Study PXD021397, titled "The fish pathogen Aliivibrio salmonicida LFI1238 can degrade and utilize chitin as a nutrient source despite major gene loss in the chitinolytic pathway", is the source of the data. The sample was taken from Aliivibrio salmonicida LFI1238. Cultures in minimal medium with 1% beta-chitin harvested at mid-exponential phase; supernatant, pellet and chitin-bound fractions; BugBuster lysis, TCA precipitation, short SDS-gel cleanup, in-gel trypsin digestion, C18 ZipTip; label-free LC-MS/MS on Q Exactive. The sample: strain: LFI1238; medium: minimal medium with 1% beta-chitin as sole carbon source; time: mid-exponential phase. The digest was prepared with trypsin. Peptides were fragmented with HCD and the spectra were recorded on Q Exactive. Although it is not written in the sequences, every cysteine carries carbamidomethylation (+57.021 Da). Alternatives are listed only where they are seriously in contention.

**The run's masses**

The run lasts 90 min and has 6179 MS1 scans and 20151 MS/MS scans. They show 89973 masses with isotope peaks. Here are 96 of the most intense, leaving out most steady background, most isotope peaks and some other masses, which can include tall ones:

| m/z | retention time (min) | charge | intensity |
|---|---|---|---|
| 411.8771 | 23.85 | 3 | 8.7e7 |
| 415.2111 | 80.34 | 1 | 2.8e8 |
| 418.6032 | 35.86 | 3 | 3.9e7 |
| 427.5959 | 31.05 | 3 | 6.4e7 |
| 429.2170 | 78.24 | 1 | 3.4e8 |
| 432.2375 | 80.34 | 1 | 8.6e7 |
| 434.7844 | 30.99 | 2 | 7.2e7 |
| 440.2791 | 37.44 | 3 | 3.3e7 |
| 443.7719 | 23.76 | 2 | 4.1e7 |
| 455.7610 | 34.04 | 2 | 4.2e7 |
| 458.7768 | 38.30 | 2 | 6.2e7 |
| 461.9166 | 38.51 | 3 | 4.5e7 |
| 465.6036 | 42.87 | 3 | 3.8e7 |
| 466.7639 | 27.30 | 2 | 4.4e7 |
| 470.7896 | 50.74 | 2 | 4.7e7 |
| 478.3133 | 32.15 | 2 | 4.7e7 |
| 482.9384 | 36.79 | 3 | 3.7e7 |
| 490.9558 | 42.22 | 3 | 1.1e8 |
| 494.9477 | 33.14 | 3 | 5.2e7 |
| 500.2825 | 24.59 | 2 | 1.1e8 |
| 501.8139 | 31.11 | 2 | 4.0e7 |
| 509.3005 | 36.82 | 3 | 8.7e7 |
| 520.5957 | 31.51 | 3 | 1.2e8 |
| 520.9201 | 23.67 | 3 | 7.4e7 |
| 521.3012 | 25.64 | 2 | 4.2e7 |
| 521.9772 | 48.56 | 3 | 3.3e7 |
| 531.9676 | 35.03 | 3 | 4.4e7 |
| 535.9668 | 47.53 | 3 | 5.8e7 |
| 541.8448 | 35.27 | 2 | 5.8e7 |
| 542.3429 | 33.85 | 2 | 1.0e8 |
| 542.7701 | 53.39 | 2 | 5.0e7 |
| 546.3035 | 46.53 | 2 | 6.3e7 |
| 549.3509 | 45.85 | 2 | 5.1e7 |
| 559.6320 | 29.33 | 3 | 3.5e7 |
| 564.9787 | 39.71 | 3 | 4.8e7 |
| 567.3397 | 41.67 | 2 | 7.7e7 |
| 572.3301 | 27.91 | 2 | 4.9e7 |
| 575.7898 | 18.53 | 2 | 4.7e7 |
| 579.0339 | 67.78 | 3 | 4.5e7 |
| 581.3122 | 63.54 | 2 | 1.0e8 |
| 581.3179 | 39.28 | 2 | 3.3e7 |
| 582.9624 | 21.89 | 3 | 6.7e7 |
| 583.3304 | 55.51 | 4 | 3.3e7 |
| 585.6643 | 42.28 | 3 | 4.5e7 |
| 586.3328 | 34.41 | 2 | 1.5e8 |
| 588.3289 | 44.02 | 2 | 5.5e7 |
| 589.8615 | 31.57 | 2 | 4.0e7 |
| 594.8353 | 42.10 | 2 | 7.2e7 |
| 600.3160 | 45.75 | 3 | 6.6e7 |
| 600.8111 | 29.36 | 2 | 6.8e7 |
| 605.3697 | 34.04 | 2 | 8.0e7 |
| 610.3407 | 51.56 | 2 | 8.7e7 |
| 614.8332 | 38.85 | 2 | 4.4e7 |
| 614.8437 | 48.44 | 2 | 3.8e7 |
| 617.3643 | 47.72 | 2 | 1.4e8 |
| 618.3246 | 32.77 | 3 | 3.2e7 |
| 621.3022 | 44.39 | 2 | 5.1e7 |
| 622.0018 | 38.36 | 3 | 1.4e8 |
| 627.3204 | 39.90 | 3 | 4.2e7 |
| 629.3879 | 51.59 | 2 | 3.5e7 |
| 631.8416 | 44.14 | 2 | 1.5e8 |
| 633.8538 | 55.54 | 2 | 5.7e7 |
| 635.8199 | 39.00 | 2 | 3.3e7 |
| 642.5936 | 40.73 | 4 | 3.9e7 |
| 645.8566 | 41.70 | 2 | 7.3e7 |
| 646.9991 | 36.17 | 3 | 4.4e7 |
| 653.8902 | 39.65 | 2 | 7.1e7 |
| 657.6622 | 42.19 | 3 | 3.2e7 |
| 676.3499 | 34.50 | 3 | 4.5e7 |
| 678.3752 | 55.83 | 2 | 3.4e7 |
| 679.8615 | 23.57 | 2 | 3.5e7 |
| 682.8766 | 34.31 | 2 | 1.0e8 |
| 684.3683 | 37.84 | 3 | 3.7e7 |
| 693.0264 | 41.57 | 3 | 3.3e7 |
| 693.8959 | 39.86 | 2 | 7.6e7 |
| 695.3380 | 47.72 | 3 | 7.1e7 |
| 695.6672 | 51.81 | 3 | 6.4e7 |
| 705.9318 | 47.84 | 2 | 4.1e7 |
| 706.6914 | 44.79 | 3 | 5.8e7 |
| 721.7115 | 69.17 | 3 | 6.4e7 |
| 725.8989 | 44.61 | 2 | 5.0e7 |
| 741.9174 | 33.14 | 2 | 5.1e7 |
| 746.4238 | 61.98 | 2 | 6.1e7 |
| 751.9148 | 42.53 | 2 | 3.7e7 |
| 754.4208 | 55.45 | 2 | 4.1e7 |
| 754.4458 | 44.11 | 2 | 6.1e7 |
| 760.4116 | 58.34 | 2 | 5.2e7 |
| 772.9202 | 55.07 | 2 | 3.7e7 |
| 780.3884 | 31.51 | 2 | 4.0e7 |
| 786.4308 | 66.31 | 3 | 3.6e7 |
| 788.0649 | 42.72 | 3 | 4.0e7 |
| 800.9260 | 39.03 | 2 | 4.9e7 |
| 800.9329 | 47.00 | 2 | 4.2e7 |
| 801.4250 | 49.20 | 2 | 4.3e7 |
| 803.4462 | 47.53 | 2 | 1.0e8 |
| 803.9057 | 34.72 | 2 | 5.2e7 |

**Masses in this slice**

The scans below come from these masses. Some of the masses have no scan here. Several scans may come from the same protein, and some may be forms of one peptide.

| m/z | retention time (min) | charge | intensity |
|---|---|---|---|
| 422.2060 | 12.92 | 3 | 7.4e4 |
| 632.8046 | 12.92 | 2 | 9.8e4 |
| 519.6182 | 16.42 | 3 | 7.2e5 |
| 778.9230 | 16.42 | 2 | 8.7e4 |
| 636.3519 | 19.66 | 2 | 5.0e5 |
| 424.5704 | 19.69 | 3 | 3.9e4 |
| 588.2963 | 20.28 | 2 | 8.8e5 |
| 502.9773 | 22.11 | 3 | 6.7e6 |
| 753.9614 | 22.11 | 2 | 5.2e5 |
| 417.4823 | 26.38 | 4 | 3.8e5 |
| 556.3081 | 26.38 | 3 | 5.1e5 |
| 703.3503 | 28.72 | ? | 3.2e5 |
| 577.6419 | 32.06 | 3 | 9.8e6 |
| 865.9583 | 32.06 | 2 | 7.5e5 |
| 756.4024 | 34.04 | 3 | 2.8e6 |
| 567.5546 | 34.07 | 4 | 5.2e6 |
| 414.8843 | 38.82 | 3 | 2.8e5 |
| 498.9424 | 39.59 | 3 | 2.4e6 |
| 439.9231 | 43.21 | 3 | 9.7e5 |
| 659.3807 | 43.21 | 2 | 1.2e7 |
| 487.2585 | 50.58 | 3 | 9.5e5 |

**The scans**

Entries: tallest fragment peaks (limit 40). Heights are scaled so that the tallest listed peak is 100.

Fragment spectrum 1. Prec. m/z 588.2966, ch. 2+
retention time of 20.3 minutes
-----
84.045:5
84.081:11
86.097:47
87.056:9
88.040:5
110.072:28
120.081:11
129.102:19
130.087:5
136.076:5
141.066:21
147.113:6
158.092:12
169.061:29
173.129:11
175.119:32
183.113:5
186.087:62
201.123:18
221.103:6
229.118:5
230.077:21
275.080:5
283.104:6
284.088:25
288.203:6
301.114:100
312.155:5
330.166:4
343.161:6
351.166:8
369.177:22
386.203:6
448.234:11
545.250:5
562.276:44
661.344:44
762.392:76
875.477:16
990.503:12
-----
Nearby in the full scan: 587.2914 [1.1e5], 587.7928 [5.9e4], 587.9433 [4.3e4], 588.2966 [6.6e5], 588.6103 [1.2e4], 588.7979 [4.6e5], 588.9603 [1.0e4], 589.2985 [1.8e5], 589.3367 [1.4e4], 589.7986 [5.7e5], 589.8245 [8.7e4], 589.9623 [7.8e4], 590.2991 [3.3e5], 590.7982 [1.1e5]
Marked peaks: y1 +R 175.119 | y2 +I 288.203 | y3 +C 448.234 | y4 +N 562.276 | y5 +V 661.344 | y6 +T 762.392 | y7 +L 875.477 | y8 +D 990.503 | b2 +AN 186.087 | b3 +D 301.114 | y4-17 545.250 | b2-17 169.061 | b3-18 283.104 | b3-17 284.088 | a2 158.092 | TV-28 internal 173.129 | TV-18 internal 183.113 | TV internal 201.123 | DL internal 229.118 | ND internal 230.077 | NC internal 275.080 | DLT-18 internal 312.155 | DLT internal 330.166 | NDL internal 343.161 | imm. L/I 86.097 | imm. N 87.056 | imm. D 88.040
Candidate: ANDLTVNCIR, very high, 99%
From: Large ribosomal subunit assembly factor BipA (bipA, B6EGQ8)

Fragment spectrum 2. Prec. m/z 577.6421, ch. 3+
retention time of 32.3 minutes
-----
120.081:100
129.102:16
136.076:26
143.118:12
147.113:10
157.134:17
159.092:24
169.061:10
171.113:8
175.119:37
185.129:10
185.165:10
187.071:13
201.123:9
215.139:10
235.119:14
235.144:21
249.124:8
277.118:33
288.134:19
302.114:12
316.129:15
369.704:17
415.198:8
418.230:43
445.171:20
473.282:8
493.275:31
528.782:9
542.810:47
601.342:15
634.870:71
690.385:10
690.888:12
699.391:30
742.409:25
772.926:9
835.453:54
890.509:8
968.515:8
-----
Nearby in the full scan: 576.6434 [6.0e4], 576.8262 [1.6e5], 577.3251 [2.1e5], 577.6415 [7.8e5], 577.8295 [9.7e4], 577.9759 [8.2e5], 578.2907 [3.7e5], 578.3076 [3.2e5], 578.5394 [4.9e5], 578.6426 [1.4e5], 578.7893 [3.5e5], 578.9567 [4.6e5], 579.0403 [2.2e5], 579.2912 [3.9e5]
Marked peaks: y1 +R 175.119 | y6 742.409 | y8(2+) +SR 493.275 | y9(2+) +V 542.810 | y11(2+) +LA 634.870 | y12(2+) +E 699.391 | y13(2+) +F 772.926 | b2 +EG 187.071 | y8-17 968.515 | y12-18(2+) 690.385 | b2-18 169.061 | b3-18 316.129 | b4-18 445.171 | AV-28 internal 143.118 | LA-28 internal 157.134 | AV internal 171.113 | LA internal 185.129 | FE-28 internal 249.124 | FE internal 277.118 | imm. F 120.081 | y12-18(2+)+i 690.888
Candidate: EGFELAVSRPEVIER, very high, 99%
From: Large ribosomal subunit assembly factor BipA (bipA, B6EGQ8)

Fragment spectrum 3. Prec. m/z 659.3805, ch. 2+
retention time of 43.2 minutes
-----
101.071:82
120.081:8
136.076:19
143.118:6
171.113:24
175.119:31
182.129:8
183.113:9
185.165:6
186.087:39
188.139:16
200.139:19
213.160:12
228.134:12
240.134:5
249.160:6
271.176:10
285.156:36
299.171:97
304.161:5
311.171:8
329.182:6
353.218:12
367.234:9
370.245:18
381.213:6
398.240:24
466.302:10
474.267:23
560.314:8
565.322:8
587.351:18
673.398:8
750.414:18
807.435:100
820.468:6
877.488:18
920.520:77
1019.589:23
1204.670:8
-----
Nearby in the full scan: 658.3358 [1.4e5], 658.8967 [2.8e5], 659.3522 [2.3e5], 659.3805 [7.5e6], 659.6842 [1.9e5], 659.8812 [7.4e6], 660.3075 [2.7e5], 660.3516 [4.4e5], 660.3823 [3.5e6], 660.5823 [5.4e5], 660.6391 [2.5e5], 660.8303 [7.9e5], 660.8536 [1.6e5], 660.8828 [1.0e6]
Marked peaks: y1 +R 175.119 | y2 +E 304.161 | y4 +GL 474.267 | y5 +L 587.351 | y6 +Y 750.414 | y7 +G 807.435 | y8 +L 920.520 | y9 +V 1019.589 | y11 +GQ 1204.670 | b2 +IG 171.113 | b3 +Q 299.171 | b4 +V 398.240 | y10-18(2+) 565.322 | b4-17 381.213 | a2 143.118 | a3 271.176 | a4 370.245 | VL-28 internal 185.165 | GQ internal 186.087 | QV-28 internal 200.139 | VL internal 213.160 | QV internal 228.134 | GQV internal 285.156 | imm. Q 101.071 | imm. Y 136.076
Candidate: IGQVLGYLGLER, very high, 99%
From: Large ribosomal subunit assembly factor BipA (bipA, B6EGQ8)

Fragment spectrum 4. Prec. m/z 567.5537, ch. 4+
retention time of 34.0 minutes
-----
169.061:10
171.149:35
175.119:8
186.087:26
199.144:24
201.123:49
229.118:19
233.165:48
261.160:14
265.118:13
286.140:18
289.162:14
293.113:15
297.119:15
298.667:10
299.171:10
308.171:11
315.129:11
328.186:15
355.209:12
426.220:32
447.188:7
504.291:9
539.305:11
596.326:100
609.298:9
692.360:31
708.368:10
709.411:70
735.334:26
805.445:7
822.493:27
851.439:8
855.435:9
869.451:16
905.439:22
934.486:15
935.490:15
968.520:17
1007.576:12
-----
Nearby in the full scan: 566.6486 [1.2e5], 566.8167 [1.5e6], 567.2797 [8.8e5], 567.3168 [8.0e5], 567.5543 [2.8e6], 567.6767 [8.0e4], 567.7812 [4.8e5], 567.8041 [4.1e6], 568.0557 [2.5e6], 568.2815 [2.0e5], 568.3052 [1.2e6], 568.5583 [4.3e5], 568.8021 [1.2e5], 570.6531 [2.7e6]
Marked peaks: y1 +R 175.119 | y2 +N 289.162 | y3 +H 426.220 | y4 +I 539.305 | y5 +G 596.326 | y5(2+) 298.667 | y6 +I 709.411 | y6(2+) 355.209 | y7 +I 822.493 | y9 +GQ 1007.576 | y9(2+) 504.291 | b2 +LF 261.160 | b8 869.451 | b9 +V 968.520 | b8-18 851.439 | a2 233.165 | GQ internal 186.087 | EV-28 internal 201.123 | EV internal 229.118 | YE-28 internal 265.118 | YE internal 293.113 | EGQ-18 internal 297.119 | GQI internal 299.171 | LGH internal 308.171 | EGQ internal 315.129
Candidate: LFLGHATEVYEGQIIGIHNR, very high, 99%
From: Large ribosomal subunit assembly factor BipA (bipA, B6EGQ8)
Apparently also in the isolation window: VVEIPSDFVK/2 at m/z 566.82, with b2 199.144 | b3 328.186 | y6 692.360 | y7 805.445 | y8 934.486

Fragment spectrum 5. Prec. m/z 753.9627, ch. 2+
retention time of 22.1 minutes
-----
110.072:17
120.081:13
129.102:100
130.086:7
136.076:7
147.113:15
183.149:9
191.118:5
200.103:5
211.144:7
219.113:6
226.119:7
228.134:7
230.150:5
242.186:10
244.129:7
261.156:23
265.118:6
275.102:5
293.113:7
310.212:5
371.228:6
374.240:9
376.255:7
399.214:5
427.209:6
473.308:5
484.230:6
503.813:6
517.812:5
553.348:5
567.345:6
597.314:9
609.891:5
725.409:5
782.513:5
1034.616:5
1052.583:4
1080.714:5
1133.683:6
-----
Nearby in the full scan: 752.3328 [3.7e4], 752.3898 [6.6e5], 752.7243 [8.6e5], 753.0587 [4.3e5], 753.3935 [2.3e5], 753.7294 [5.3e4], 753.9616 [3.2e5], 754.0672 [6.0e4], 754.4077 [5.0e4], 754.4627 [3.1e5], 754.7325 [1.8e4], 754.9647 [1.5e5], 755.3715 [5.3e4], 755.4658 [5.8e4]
Marked peaks: y1 +K 147.113 | y2 +N 261.156 | y3 +I 374.240 | y4 +V 473.308 | y7 +PIV 782.513 | y10 +GLK 1080.714 | b2 +AF 219.113 | b4 +AH 427.209 | b5 +G 484.230 | b6 +L 597.314 | b7 +K 725.409 | b10 +PIV 1034.616 | b10(2+) 517.812 | b11 +V 1133.683 | b11(2+) 567.345 | y1-18 129.102 | y1-17 130.086 | y2-17 244.129 | a2 191.118 | a4 399.214 | PI-28 internal 183.149 | PI internal 211.144 | IN internal 228.134 | LK internal 242.186 | PIV internal 310.212 | imm. H 110.072 | imm. F 120.081
Candidate: AFAHGLKPIVVINK, very high, 99%
From: Large ribosomal subunit assembly factor BipA (bipA, B6EGQ8)

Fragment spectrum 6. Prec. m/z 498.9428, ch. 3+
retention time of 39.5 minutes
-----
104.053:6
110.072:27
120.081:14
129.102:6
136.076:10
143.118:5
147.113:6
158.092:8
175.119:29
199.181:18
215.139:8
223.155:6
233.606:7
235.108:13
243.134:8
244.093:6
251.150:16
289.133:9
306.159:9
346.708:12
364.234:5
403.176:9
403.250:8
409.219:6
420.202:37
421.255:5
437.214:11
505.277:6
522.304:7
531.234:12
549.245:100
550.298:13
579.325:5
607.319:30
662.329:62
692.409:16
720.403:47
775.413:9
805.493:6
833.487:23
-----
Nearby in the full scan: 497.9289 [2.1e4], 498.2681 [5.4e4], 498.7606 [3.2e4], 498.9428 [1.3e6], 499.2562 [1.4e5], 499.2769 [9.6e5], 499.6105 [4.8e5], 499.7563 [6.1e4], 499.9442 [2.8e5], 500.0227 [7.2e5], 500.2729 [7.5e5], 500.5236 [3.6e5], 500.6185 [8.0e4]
Marked peaks: y1 +R 175.119 | y2 +M 306.159 | y3 +N 420.202 | y4 +E 549.245 | y5 +I 662.329 | y6 +L 775.413 | b4 437.214 | b5 +L 550.298 | b6 +G 607.319 | b7 +I 720.403 | b8 +L 833.487 | y1-17 158.092 | y2-17 289.133 | y3-17 403.176 | y4-18 531.234 | a4 409.219 | a5 522.304 | a6 579.325 | a7 692.409 | a8 805.493 | EL-28 internal 215.139 | LH-28 internal 223.155 | EL internal 243.134 | EN internal 244.093 | LH internal 251.150 | LHL internal 364.234 | LHLG internal 421.255 | imm. M 104.053 | imm. H 110.072
Candidate: GELHLGILIENMR, very high, 99%
From: Large ribosomal subunit assembly factor BipA (bipA, B6EGQ8)

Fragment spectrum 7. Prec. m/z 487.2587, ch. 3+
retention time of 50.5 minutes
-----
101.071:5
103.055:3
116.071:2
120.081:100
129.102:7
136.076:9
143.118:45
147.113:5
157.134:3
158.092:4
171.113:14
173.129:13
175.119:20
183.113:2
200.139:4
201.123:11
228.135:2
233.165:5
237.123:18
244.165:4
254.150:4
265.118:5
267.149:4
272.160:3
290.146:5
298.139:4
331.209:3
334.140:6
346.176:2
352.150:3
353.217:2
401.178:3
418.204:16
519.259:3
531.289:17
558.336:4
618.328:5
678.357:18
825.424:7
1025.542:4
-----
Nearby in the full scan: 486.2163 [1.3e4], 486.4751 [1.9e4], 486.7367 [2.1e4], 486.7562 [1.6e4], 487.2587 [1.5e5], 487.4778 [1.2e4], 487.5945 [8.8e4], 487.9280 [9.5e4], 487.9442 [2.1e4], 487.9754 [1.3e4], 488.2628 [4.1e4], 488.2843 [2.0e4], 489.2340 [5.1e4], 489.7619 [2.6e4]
Marked peaks: y1 +R 175.119 | y2 +D 290.146 | y3 +Q 418.204 | y4 +L 531.289 | y5 +F 678.357 | y6 +F 825.424 | y8 +SL 1025.542 | b2 +AV 171.113 | b3 +T 272.160 | y1-17 158.092 | y3-17 401.178 | b3-18 254.150 | a2 143.118 | a3 244.165 | VT-28 internal 173.129 | VT-18 internal 183.113 | VT internal 201.123 | TY-28 internal 237.123 | TY internal 265.118 | TYS-18 internal 334.140 | TYS internal 352.150 | imm. Q 101.071 | imm. F 120.081 | imm. Y 136.076
Candidate: AVTYSLFFLQDR, very high, 99%
From: Large ribosomal subunit assembly factor BipA (bipA, B6EGQ8)

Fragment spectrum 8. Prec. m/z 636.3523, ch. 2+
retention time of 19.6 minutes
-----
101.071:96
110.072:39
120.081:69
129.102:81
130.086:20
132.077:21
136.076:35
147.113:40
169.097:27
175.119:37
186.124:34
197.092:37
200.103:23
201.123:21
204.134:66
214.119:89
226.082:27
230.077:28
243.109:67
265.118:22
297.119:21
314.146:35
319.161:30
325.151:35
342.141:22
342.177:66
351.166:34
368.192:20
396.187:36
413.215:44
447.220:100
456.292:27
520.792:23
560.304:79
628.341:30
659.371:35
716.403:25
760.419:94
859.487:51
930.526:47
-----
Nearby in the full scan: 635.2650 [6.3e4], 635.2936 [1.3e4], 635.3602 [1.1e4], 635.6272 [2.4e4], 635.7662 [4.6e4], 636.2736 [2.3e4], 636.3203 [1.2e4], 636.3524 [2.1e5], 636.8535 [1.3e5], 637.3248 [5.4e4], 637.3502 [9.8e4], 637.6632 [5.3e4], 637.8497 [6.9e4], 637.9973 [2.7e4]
Marked peaks: y1 +K 147.113 | y2 +G 204.134 | y3 +D 319.161 | y5 +GA 447.220 | y6 +I 560.304 | y7 +V 659.371 | y8 +T 760.419 | y9 +V 859.487 | y10 +A 930.526 | b2 +VN 214.119 | b3 +Q 342.177 | b4 +A 413.215 | y1-18 129.102 | y1-17 130.086 | y11-18(2+) 520.792 | b2-17 197.092 | b3-17 325.151 | b4-17 396.187 | a2 186.124 | QA internal 200.103 | VT internal 201.123 | NQ internal 243.109 | NQA internal 314.146 | imm. Q 101.071
Candidate: VNQAVTVIGADGK, very high, 99%
From: Large ribosomal subunit assembly factor BipA (bipA, B6EGQ8)

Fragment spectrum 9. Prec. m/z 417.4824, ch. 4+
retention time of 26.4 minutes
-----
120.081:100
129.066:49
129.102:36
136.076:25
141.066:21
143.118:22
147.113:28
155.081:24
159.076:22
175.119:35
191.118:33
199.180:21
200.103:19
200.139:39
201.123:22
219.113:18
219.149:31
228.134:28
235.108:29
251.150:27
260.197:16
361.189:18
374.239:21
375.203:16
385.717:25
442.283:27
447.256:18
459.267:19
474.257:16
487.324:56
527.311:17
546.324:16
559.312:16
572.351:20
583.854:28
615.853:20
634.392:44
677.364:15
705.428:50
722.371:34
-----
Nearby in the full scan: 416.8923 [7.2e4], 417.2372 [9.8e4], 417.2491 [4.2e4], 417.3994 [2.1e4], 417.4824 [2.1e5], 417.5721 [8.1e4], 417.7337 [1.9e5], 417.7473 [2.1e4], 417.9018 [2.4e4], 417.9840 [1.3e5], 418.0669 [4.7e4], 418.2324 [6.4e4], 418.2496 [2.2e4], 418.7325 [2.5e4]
Marked peaks: y1 +R 175.119 | y7(2+) 474.257 | y9(2+) +GI 559.312 | y10(2+) +L 615.853 | b4(2+) 219.113 | y9-64(2+) 527.311 | y10-64(2+) 583.854 | a2 159.076
Candidate: GELHLGILIENM(+15.99)RR, high, 90%
From: Large ribosomal subunit assembly factor BipA (bipA, B6EGQ8)
Apparently also in the isolation window: GAAFLNIK/2 at m/z 417.25, with b2 129.066 | y1 147.113 | b3 200.103 | y2 260.197 | y3 374.239 | y4 487.324 | y5 634.392 | y6 705.428

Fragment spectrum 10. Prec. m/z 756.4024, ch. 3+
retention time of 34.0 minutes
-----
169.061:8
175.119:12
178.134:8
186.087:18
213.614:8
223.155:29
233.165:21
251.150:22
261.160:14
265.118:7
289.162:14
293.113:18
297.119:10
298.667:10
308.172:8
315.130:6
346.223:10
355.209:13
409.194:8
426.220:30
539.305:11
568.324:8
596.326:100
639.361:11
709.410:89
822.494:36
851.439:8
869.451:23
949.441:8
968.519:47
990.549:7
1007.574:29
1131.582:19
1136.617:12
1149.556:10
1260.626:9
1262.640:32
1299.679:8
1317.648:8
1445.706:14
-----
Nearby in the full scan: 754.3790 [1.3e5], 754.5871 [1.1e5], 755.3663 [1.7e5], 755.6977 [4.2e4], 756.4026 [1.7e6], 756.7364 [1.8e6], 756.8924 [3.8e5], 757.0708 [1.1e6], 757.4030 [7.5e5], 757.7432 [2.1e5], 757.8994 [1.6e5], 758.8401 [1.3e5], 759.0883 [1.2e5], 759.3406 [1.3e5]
Same neutral mass as scan 4, at another charge and at about the same time. The peaks in common include that scan's y3, y4, y5, y5(2+), y6, y6(2+), y7 and y9.
Marked peaks: y1 +R 175.119 | y2 +N 289.162 | y3 +H 426.220 | y3(2+) 213.614 | y4 +I 539.305 | y5 +G 596.326 | y5(2+) 298.667 | y6 +I 709.410 | y6(2+) 355.209 | y7 +I 822.494 | y9 +GQ 1007.574 | y10 +E 1136.617 | y11 +Y 1299.679 | b2 +LF 261.160 | b5 +LGH 568.324 | b6 +A 639.361 | b8 +TE 869.451 | b9 +V 968.519 | b10 +Y 1131.582 | b11 +E 1260.626 | b12 +G 1317.648 | b13 +Q 1445.706 | y3-17 409.194 | y9-17 990.549 | b8-18 851.439 | a2 233.165 | GQ internal 186.087 | IH-28 internal 223.155 | IH internal 251.150 | YE-28 internal 265.118 | YE internal 293.113 | EGQ-18 internal 297.119 | LGH internal 308.172 | EGQ internal 315.130
Candidate: LFLGHATEVYEGQIIGIHNR, very high, 99%
From: Large ribosomal subunit assembly factor BipA (bipA, B6EGQ8)

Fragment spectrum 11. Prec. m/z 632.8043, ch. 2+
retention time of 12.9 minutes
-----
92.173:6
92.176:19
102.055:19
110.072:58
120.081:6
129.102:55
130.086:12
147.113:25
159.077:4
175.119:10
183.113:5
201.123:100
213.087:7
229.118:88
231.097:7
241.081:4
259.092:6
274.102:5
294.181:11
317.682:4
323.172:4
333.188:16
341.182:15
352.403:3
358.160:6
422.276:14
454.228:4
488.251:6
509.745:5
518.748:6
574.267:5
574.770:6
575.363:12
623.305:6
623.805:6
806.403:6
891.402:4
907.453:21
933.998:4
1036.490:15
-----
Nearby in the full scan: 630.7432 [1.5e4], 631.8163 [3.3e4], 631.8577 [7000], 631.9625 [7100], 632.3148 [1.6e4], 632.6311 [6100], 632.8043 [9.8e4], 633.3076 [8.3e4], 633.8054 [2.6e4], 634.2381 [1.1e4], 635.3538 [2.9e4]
Marked peaks: y1 +K 147.113 | y2 +F 294.181 | y3 +K 422.276 | y5(2+) +PD 317.682 | y7 +GD 806.403 | y8 +T 907.453 | y8(2+) 454.228 | y9 +E 1036.490 | y9(2+) 518.748 | b2 +VE 229.118 | b3 +E 358.160 | y1-18 129.102 | y1-17 130.086 | y9-18(2+) 509.745 | y10-18(2+) 574.267 | a2 201.123 | prec-18(2+) 623.805 | TG internal 159.077 | DP internal 213.087 | ET internal 231.097 | EE-18 internal 241.081 | EE internal 259.092 | TGD internal 274.102 | PDK internal 341.182 | PDKF internal 488.251 | imm. E 102.055 | imm. F 120.081 | y10-18(2+)+i 574.770
Candidate: VEETGDPDKFK, very high, 99%
From: Large ribosomal subunit assembly factor BipA (bipA, B6EGQ8)

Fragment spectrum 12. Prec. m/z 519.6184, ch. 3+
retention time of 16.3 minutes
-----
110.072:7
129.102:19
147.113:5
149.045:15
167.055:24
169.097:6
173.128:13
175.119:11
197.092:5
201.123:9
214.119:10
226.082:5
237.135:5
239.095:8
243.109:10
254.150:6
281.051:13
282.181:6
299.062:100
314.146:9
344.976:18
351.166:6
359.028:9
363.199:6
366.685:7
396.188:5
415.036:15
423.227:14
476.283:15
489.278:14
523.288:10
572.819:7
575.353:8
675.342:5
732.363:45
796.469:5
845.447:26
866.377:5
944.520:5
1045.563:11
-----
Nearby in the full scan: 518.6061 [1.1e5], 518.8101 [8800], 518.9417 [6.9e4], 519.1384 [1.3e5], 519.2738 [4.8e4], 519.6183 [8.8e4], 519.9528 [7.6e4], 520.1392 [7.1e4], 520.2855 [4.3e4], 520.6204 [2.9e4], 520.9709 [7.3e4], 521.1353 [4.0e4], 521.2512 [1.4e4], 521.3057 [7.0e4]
Compared with scan 8, this peptide measures about 285.14 Da heavier. Recurring here: scan 8's b2. Shifted by that mass: that scan's y2 to 489.278 (y4 here), y5 to 732.363 (y7 here), y6 to 845.447 (y8 here), y7 to 944.520 (y9 here), y8 to 1045.563 (y10 here).
Marked peaks: y1 +R 175.119 | y4 +GKE 489.278 | y6 +AD 675.342 | y7 +G 732.363 | y7(2+) 366.685 | y8 +I 845.447 | y8(2+) 423.227 | y9 +V 944.520 | y10 +T 1045.563 | y10(2+) 523.288 | y11(2+) +V 572.819 | b2 +VN 214.119 | b2-17 197.092 | b4-17 396.188 | NQA internal 314.146
Candidate: VNQAVTVIGADGKER, very high, 99%
From: Large ribosomal subunit assembly factor BipA (bipA, B6EGQ8)
Apparently also in the isolation window: HVTNNEGNLVITSR/3 at m/z 518.61, with b2 237.135 | y3 363.199 | y4 476.283 | y5 575.353 | b8 866.377

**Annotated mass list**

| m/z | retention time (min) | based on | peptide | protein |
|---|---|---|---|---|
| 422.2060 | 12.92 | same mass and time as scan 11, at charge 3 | VEETGDPDKFK | bipA |
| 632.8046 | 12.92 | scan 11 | VEETGDPDKFK | bipA |
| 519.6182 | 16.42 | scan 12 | VNQAVTVIGADGKER | bipA |
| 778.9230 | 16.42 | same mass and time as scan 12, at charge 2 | VNQAVTVIGADGKER | bipA |
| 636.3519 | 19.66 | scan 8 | VNQAVTVIGADGK | bipA |
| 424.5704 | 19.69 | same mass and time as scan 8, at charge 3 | VNQAVTVIGADGK | bipA |
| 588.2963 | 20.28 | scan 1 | ANDLTVNCIR | bipA |
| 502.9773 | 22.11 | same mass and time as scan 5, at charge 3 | AFAHGLKPIVVINK | bipA |
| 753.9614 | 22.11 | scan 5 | AFAHGLKPIVVINK | bipA |
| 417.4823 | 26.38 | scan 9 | GELHLGILIENM(+15.99)RR | bipA |
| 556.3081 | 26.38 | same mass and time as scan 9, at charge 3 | GELHLGILIENM(+15.99)RR | bipA |
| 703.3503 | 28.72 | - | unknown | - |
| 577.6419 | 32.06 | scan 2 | EGFELAVSRPEVIER | bipA |
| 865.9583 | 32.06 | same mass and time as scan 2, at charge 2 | EGFELAVSRPEVIER | bipA |
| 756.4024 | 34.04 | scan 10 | LFLGHATEVYEGQIIGIHNR | bipA |
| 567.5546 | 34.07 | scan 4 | LFLGHATEVYEGQIIGIHNR | bipA |
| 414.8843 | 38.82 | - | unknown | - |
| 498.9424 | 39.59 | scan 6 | GELHLGILIENMR | bipA |
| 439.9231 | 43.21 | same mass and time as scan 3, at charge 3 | IGQVLGYLGLER | bipA |
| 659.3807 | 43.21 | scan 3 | IGQVLGYLGLER | bipA |
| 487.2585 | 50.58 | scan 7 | AVTYSLFFLQDR | bipA |

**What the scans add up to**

- Scans 1, 2, 3, 4, 5, 6, 7, 8, 9, 10, 11 and 12: 11 peptides of Large ribosomal subunit assembly factor BipA (bipA, B6EGQ8). These scans cover residues 120-133, 237-251, 255-266, 351-361, 366-394, 500-511 and 514-543 of its 609 residues.